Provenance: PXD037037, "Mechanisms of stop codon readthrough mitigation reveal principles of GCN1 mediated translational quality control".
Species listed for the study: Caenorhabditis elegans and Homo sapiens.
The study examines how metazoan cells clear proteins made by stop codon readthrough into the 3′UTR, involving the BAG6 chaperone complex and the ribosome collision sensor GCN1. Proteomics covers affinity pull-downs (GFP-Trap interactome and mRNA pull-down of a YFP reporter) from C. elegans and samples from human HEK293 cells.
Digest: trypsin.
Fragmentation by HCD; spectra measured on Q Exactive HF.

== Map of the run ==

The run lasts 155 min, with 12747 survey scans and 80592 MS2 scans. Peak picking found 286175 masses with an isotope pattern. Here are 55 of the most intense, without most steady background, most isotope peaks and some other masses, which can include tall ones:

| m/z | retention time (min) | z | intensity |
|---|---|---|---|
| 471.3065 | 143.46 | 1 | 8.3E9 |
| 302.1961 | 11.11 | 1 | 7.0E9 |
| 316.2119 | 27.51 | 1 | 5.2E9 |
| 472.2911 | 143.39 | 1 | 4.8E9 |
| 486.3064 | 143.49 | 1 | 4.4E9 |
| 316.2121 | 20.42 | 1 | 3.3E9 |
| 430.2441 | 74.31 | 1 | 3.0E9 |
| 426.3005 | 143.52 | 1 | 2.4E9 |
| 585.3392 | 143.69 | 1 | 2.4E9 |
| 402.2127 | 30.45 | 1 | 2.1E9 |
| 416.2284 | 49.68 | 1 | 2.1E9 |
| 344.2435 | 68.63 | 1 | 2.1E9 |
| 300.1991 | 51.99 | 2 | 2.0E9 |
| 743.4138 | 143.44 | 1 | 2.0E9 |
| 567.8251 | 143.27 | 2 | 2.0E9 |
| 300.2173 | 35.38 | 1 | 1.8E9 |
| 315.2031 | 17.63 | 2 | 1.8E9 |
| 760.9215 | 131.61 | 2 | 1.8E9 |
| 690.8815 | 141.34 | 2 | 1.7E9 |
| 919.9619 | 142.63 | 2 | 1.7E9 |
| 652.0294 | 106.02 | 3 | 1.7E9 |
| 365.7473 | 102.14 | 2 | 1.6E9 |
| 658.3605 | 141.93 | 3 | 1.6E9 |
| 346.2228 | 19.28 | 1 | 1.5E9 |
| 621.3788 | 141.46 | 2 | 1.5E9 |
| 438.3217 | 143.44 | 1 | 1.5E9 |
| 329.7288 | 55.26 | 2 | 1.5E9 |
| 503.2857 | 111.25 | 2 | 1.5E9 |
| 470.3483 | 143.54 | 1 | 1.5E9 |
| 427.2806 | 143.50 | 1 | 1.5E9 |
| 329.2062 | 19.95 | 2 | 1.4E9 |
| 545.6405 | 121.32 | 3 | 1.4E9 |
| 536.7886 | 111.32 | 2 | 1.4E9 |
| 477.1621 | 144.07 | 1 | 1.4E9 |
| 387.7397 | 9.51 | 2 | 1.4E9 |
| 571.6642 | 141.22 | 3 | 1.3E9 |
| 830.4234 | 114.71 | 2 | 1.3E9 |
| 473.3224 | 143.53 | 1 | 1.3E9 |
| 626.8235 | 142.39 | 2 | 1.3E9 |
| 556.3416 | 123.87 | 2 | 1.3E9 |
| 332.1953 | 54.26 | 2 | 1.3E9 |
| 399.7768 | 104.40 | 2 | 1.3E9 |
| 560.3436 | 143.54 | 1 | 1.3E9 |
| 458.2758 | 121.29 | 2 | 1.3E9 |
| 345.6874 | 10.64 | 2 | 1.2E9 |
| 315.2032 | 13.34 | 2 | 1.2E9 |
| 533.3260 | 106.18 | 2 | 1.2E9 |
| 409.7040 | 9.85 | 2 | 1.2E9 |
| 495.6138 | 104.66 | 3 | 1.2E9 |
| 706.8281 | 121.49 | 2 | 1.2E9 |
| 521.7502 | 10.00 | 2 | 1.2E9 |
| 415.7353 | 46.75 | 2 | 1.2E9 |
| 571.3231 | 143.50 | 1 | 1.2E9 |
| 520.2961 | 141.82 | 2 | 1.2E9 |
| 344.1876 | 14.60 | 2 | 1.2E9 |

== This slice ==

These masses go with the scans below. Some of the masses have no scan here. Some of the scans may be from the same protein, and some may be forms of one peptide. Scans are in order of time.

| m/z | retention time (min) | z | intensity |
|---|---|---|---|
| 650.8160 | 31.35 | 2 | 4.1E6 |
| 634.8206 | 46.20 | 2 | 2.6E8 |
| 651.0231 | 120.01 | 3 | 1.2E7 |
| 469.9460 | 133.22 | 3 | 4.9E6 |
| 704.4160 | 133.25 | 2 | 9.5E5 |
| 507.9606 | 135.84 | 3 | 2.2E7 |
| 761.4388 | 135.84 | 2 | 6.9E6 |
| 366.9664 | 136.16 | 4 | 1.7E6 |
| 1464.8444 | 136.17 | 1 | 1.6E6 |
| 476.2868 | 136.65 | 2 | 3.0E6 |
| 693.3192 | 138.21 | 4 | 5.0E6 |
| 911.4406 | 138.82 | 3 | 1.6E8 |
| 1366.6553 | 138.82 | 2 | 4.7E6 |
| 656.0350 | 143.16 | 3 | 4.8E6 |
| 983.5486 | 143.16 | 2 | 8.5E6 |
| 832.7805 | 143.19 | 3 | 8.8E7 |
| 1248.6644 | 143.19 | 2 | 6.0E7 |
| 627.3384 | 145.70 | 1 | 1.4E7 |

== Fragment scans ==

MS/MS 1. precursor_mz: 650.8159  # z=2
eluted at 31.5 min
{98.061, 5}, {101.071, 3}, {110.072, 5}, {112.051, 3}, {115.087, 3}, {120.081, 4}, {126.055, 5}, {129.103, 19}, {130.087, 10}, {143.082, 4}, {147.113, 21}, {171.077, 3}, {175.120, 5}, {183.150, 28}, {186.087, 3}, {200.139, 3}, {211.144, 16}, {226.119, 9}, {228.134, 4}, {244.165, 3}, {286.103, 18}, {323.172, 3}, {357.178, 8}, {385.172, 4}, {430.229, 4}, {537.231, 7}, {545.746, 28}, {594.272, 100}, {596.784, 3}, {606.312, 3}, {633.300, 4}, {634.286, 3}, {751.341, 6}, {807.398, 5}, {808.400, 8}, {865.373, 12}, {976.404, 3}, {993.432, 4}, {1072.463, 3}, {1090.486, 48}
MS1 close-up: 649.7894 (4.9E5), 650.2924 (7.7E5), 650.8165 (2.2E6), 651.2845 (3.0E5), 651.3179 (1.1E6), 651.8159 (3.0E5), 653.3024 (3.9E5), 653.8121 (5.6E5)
Leading candidate: LPPQNTGM[Dioxidation]GPEK
Posterior probability: 0.85
Source protein: Large ribosomal subunit protein uL10 (rplp-0, Q93572)
What each peak is: y11(2+) (594.272), y10 (1090.486), a2 (183.150), y10(2+) (545.746), y1 (147.113), y1-H2O (129.103), b2 (211.144), y8 (865.373), y1-NH3 (130.087), internal-PQ (226.119), y10-NH3(2+) (537.231), y4 (430.229), y9 (993.432), y9-NH3 (976.404), immonium Q (101.071), internal-PPQ (323.172)

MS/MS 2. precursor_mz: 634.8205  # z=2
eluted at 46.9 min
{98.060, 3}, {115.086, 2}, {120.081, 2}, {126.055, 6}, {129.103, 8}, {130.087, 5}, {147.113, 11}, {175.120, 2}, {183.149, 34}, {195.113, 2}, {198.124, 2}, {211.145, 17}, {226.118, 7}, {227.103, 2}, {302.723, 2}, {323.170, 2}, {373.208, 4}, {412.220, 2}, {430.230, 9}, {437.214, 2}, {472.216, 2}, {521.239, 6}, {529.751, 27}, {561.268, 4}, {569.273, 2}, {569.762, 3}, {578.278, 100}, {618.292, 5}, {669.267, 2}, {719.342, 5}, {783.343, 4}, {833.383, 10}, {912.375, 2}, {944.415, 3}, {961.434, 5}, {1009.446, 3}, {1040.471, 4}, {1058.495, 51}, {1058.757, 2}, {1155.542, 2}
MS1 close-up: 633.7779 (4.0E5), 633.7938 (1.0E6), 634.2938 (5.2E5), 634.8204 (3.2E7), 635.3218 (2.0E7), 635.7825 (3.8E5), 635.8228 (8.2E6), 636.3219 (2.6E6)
Against scan 1, the neutral mass is about 31.99 Da lighter. Recurring here: that scan's b2, y1 and y4. Moved by the same mass, divided by the ion's charge: scan 1's y8 to 833.383, y9 to 961.434, y10 to 1058.495, y10(2+) to 529.751, y11(2+) to 578.278.
Leading candidate: LPPQNTGMGPEK
Posterior probability: 0.99
Source protein: Large ribosomal subunit protein uL10 (rplp-0, Q93572)
What each peak is: y11(2+) (578.278), y10 (1058.495), a2 (183.149), y10(2+) (529.751), b2 (211.145), y1 (147.113), y8 (833.383), y4 (430.230), y1-H2O (129.103), internal-PQ (226.118), y10-NH3(2+) (521.239), y6 (618.292), y9 (961.434), y7 (719.342), y1-NH3 (130.087), y3 (373.208), y5 (561.268), y11-NH3(2+) (569.762), y9-NH3 (944.415), internal-PP (195.113), y11-H2O(2+) (569.273), y11 (1155.542), internal-PQ-CO (198.124), internal-PE (227.103), internal-PPQN (437.214), y9-H2O(2+) (472.216), y4-H2O (412.220), internal-PPQ (323.170)

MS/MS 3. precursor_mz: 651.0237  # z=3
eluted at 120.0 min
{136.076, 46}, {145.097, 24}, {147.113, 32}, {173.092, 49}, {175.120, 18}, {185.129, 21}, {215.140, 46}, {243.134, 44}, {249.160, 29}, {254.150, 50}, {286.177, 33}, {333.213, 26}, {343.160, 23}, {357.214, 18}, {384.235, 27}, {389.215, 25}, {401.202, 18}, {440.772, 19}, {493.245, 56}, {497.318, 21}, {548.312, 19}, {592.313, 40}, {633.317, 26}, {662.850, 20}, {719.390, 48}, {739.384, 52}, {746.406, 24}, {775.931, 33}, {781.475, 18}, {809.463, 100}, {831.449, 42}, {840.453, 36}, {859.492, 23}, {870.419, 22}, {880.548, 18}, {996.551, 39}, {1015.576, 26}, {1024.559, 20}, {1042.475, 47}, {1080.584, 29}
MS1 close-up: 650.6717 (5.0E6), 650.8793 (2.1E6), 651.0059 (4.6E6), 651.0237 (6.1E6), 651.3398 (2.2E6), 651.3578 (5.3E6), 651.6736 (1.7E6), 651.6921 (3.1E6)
Leading candidate: GTIEILNDVHLIK[Carbamidomethyl]EGDK
Posterior probability: 0.65
Source protein: Large ribosomal subunit protein uL10 (rplp-0, Q93572), if the peptide is right
What each peak is: b3-H2O (254.150), y12(2+) (719.390), y14-H2O(2+) (831.449), y8 (996.551), y14(2+) (840.453), y13(2+) (775.931), y1 (147.113), y5 (633.317), y6 (746.406), y7 (859.492), internal-LND (343.160), y11(2+) (662.850), y9(2+) (548.312), b4 (401.202)

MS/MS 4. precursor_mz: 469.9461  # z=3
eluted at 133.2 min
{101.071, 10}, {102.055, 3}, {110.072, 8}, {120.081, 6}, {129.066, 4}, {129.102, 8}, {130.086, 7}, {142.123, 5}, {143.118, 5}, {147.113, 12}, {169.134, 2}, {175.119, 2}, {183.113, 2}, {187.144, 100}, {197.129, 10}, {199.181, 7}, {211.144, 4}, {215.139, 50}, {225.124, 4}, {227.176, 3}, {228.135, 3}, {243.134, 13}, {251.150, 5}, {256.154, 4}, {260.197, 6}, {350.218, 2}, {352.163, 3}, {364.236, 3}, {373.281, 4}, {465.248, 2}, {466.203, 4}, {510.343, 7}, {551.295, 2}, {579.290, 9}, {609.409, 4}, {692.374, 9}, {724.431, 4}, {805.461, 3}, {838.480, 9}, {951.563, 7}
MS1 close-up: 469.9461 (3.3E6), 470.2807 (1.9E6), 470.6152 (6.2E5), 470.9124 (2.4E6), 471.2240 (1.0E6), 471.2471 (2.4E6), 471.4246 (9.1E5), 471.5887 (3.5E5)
Leading candidate: TIEILNDVHLIK
Posterior probability: 0.99
Source protein: Large ribosomal subunit protein uL10 (rplp-0, Q93572)
What each peak is: y3(2+) (187.144), b2 (215.139), internal-IE (243.134), y1 (147.113), b2-H2O (197.129), y7 (838.480), immonium H (110.072), y1-H2O (129.102), y8 (951.563), internal-IL-CO (199.181), y1-NH3 (130.086), y4 (510.343), y2 (260.197), internal-HL (251.150), internal-NDVH (466.203), y3 (373.281), internal-IE-H2O (225.124), y6 (724.431), y5 (609.409), immonium E (102.055), internal-DVH (352.163), internal-HLI (364.236), internal-IL (227.176), internal-LN (228.135), internal-VHL (350.218), internal-DVHL (465.248)

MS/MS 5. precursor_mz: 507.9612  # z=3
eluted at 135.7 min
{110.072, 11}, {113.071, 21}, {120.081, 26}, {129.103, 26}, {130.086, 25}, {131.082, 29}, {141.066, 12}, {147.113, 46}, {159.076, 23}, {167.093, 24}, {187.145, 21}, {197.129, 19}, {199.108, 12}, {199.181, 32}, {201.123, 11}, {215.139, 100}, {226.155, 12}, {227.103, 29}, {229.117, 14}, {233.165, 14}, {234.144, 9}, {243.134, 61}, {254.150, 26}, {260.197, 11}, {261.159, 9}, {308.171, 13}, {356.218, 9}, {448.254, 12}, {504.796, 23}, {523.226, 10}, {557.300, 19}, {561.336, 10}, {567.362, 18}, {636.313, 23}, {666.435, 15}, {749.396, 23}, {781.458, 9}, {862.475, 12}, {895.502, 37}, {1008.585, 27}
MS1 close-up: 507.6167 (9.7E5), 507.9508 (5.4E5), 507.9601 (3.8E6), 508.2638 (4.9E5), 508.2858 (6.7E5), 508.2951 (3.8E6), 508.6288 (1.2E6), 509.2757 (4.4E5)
Relative to scan 4, this peptide measures about 114.05 Da heavier. The peaks in common include that scan's y1, y2 and y3(2+).
Leading candidate: GTIEILNDVH[Carbamidomethyl]LIK
Posterior probability: 0.90
Source protein: Large ribosomal subunit protein uL10 (rplp-0, Q93572)
What each peak is: internal-TI (215.139), internal-IE (243.134), y1 (147.113), y7 (895.502), a2 (131.082), y8 (1008.585), y1-H2O (129.103), b3-H2O (254.150), y1-NH3 (130.086), b2 (159.076), y8(2+) (504.796), y3(2+) (187.145), internal-TI-H2O (197.129), y4 (567.362), y5 (666.435), internal-H[Carbamidomethyl]L (308.171), y7(2+) (448.254), b2-H2O (141.066), immonium H (110.072), y2 (260.197), internal-NDVH[Carbamidomethyl] (523.226), y9(2+) (561.336), internal-IEI (356.218), y6 (781.458)

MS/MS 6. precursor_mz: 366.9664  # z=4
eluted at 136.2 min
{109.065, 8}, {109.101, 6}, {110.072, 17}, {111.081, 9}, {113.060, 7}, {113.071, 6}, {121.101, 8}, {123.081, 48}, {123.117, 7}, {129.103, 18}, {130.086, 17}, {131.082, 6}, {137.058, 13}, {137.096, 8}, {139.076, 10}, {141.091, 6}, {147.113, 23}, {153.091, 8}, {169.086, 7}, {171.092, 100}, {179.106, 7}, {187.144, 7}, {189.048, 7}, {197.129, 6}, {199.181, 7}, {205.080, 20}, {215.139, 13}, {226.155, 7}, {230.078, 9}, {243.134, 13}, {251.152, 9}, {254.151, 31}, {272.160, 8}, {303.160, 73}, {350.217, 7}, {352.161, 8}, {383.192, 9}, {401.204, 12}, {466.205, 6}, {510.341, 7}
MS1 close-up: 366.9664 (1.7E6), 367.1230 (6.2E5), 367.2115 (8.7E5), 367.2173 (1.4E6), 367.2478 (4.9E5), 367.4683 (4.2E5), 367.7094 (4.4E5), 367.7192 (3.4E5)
Against scan 5, the neutral mass is about 57.03 Da lighter. The peaks in common include scan 5's y1 and y3(2+). Shifted by that mass: that scan's y4 to 510.341.
Leading candidate: GTIEILNDVHLIK
Posterior probability: 0.90
Source protein: Large ribosomal subunit protein uL10 (rplp-0, Q93572)
What each peak is: b3-H2O (254.151), y1 (147.113), y1-H2O (129.103), y1-NH3 (130.086), immonium H (110.072), b4 (401.204), b4-H2O (383.192), b3 (272.160), internal-DVH (352.161), y4 (510.341), y3(2+) (187.144), internal-VHL (350.217), a2 (131.082), internal-NDVH (466.205)

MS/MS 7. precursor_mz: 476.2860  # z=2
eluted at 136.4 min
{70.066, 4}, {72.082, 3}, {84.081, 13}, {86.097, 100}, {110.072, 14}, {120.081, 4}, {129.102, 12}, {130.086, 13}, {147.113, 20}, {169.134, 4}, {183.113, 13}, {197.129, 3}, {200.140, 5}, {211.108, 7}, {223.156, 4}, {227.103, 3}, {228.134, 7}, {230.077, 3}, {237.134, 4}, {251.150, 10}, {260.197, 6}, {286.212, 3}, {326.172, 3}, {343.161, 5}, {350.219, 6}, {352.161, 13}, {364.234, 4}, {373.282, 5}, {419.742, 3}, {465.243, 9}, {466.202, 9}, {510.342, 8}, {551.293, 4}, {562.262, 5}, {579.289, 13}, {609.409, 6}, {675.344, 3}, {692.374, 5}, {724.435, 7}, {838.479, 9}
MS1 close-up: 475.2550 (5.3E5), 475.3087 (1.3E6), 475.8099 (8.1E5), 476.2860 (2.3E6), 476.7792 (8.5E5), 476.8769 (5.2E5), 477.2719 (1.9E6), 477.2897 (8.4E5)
Against scan 4, this peptide measures about 456.26 Da lighter. Shared peaks include scan 4's y1, y2, y3, y4, y5, y6 and y7.
Leading candidate: LNDVHLIK
Posterior probability: 0.99
Source protein: Large ribosomal subunit protein uL10 (rplp-0, Q93572)
What each peak is: immonium L/I (86.097), y1 (147.113), immonium H (110.072), internal-DVH (352.161), b5 (579.289), y1-NH3 (130.086), immonium K-NH3 (84.081), y1-H2O (129.102), internal-HL (251.150), y7 (838.479), internal-NDVH (466.202), internal-DVHL (465.243), y4 (510.342), b2 (228.134), b2-NH3 (211.108), y6 (724.435), y5 (609.409), y2 (260.197), internal-VHL (350.219), b6 (692.374), b3 (343.161), b5-NH3 (562.262), y3 (373.282), a2 (200.140), a5 (551.293), internal-VH (237.134), internal-HLI (364.234), internal-HL-CO (223.156), immonium V (72.082), internal-ND (230.077), y7(2+) (419.742), b6-NH3 (675.344)

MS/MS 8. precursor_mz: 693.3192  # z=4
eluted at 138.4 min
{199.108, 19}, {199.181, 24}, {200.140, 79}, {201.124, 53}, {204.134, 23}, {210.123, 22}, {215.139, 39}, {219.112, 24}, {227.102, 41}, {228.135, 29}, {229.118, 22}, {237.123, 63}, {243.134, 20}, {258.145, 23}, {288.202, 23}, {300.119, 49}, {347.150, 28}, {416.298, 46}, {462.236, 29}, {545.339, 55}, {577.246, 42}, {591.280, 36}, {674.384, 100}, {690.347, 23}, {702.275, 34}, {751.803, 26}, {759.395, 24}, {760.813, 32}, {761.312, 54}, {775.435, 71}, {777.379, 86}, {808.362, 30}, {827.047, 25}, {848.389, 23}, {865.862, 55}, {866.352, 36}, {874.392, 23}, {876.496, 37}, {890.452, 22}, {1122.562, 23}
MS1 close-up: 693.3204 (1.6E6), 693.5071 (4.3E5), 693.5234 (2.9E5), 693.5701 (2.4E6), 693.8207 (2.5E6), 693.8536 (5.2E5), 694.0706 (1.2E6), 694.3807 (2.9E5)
Leading candidate: QVYDDGTLYTPEVLDM[Oxidation]TTEELRK + a calcium ion in place of two protons (+37.947 Da) (site open)
Posterior probability: 0.25
Other possibilities: QVYDDGTLYTP[Oxidation]EVLDMTTEELRK and a calcium ion in place of two protons (+37.947 Da), position not fixed by the fragments (prob. 0.10)
Positional isomers that this scan does not fully resolve.
Source protein: Large ribosomal subunit protein uL10 (rplp-0, Q93572), if the peptide is right
What each peak is under the best match: y5 (674.384), a2 (200.140), y6 (775.435), y4 (545.339), b7-H2O (761.312), y3 (416.298), b2 (228.135), y21(3+) (848.389), b8-H2O (874.392), b2-H2O (210.123)

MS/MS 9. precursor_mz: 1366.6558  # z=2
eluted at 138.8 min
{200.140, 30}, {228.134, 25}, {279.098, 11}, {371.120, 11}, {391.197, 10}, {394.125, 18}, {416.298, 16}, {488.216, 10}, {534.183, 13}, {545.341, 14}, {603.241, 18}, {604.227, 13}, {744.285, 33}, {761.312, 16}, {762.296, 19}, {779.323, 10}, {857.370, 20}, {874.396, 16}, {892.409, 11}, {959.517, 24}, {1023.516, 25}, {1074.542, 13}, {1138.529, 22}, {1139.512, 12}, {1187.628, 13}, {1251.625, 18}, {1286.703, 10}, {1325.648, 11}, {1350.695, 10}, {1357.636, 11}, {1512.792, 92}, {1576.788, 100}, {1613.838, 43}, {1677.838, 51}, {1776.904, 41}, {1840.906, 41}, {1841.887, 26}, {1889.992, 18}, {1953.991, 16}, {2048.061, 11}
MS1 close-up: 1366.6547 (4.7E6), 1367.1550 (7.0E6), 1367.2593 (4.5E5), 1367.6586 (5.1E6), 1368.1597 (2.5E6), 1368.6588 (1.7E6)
Leading candidate: QVYDDGTLYTPEVLDM[Oxidation]TTEELRK
Posterior probability: 0.99
Source protein: Large ribosomal subunit protein uL10 (rplp-0, Q93572)
What each peak is: y13 (1576.788), y13-CH4SO (1512.792), y14 (1677.838), y14-CH4SO (1613.838), y15 (1840.906), y15-CH4SO (1776.904), a2 (200.140), y8 (1023.516), b2 (228.134), y8-CH4SO (959.517), y9 (1138.529), b7-NH3 (762.296), y10 (1251.625), b5-H2O (603.241), internal-YDD (394.125), y16-CH4SO (1889.992), y16 (1953.991), y3 (416.298), b8-H2O (874.396), b7-H2O (761.312), y4 (545.341), y10-CH4SO (1187.628), b5-NH3 (604.227), y9-CH4SO (1074.542), y18-CH4SO (2048.061), internal-YD (279.098), precursor-H2O(2+) (1357.636), b8 (892.409), b4-H2O (488.216), b3 (391.197), y11-CH4SO (1286.703), b7 (779.323), y11 (1350.695)

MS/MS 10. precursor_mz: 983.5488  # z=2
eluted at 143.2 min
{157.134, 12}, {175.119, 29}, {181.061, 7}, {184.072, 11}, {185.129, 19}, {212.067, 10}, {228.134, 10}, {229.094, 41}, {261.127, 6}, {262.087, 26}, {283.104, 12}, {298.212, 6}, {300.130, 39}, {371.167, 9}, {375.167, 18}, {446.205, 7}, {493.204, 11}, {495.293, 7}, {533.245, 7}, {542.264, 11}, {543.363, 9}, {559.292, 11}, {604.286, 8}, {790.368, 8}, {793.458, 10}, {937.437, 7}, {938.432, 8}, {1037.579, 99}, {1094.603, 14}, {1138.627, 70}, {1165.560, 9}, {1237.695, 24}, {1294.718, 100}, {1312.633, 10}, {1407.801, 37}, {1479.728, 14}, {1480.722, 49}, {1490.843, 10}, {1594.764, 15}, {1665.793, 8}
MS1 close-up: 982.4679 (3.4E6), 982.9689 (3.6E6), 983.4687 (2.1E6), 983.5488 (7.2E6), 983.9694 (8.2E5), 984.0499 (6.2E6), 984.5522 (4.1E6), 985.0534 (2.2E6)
Leading candidate: ALLNM[Oxidation]LGVTPFSYGLVVR
Posterior probability: 0.99
Source protein: Large ribosomal subunit protein uL10 (rplp-0, Q93572)
What each peak is: y12 (1294.718), y9 (1037.579), y10 (1138.627), y13 (1407.801), y1 (175.119), internal-NM[Oxidation] (262.087), y11 (1237.695), b2 (185.129), internal-LNM[Oxidation] (375.167), a2 (157.134), b5-NH3 (542.264), b5 (559.292), internal-LN (228.134), y7 (793.458), y14-CH4SO (1490.843), y5 (543.363), b5-CH4SO (495.293), b3 (298.212), internal-M[Oxidation]L (261.127)

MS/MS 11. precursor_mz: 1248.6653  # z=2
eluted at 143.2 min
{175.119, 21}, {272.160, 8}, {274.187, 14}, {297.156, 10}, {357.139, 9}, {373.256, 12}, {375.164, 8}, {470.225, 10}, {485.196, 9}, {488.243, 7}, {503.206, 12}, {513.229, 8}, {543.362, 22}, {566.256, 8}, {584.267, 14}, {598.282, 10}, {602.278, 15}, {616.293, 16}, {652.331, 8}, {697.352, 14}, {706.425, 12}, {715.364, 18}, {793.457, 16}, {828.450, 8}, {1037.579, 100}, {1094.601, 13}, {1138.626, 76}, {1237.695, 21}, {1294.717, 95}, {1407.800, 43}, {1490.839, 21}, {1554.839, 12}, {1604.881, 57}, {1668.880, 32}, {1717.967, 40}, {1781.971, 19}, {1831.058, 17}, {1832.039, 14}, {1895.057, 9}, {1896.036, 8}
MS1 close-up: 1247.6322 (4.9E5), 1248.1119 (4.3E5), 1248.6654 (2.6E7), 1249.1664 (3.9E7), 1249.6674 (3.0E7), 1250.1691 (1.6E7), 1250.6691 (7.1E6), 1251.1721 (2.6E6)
Compared with scan 10, this peptide measures about 530.23 Da heavier. Shared peaks include that scan's y1, y5, y7, y9, y10, y11, y12 and y13. Moved by the same mass: scan 10's b2 to 715.364 (b8 here), b3 to 828.450 (b9 here).
Leading candidate: VGASESALLNM[Oxidation]LGVTPFSYGLVVR
Posterior probability: 0.99
Source protein: Large ribosomal subunit protein uL10 (rplp-0, Q93572)
What each peak is: y9 (1037.579), y12 (1294.717), y10 (1138.626), y15-CH4SO (1604.881), y13 (1407.800), y16-CH4SO (1717.967), y15 (1668.880), y5 (543.362), y1 (175.119), y11 (1237.695), y14-CH4SO (1490.839), y16 (1781.971), b8 (715.364), y17-CH4SO (1831.058), y7 (793.457), b7 (602.278), y2 (274.187), b8-H2O (697.352), b7-H2O (584.267), y3 (373.256), y6 (706.425), y14 (1554.839), b4-H2O (297.156), y17 (1895.057), internal-SAL (272.160), b9 (828.450), b6-H2O (513.229)

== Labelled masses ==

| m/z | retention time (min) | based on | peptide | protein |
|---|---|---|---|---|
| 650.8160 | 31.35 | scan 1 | LPPQNTGM[Dioxidation]GPEK | rplp-0 |
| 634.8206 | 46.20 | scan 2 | LPPQNTGMGPEK | rplp-0 |
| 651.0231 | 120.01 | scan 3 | GTIEILNDVHLIK[Carbamidomethyl]EGDK (uncertain) | rplp-0, if the peptide is right |
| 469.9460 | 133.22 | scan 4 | TIEILNDVHLIK | rplp-0 |
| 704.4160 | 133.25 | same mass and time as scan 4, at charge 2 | TIEILNDVHLIK | rplp-0 |
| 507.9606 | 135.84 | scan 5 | GTIEILNDVH[Carbamidomethyl]LIK | rplp-0 |
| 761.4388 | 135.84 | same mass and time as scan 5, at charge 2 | GTIEILNDVH[Carbamidomethyl]LIK | rplp-0 |
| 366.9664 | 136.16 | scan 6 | GTIEILNDVHLIK | rplp-0 |
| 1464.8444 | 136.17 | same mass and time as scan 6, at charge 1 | GTIEILNDVHLIK | rplp-0 |
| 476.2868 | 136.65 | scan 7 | LNDVHLIK | rplp-0 |
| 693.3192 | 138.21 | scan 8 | QVYDDGTLYTPEVLDM[Oxidation]TTEELRK plus a calcium ion in place of two protons (+37.947 Da), site not determined (only a guess) | rplp-0, if the peptide is right |
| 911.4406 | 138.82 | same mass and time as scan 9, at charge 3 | QVYDDGTLYTPEVLDM[Oxidation]TTEELRK | rplp-0 |
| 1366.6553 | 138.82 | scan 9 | QVYDDGTLYTPEVLDM[Oxidation]TTEELRK | rplp-0 |
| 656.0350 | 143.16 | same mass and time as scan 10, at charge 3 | ALLNM[Oxidation]LGVTPFSYGLVVR | rplp-0 |
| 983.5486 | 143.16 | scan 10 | ALLNM[Oxidation]LGVTPFSYGLVVR | rplp-0 |
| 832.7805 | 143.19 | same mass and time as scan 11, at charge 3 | VGASESALLNM[Oxidation]LGVTPFSYGLVVR | rplp-0 |
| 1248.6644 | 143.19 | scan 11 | VGASESALLNM[Oxidation]LGVTPFSYGLVVR | rplp-0 |
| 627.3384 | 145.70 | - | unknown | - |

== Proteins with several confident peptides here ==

- Scans 1, 2, 4, 5, 6, 7, 9, 10 and 11: 7 peptides of Large ribosomal subunit protein uL10 (rplp-0, Q93572). These scans cover residues 123-134, 150-162 and 167-213 of its 312 residues. Scans 3 and 8 may belong here too.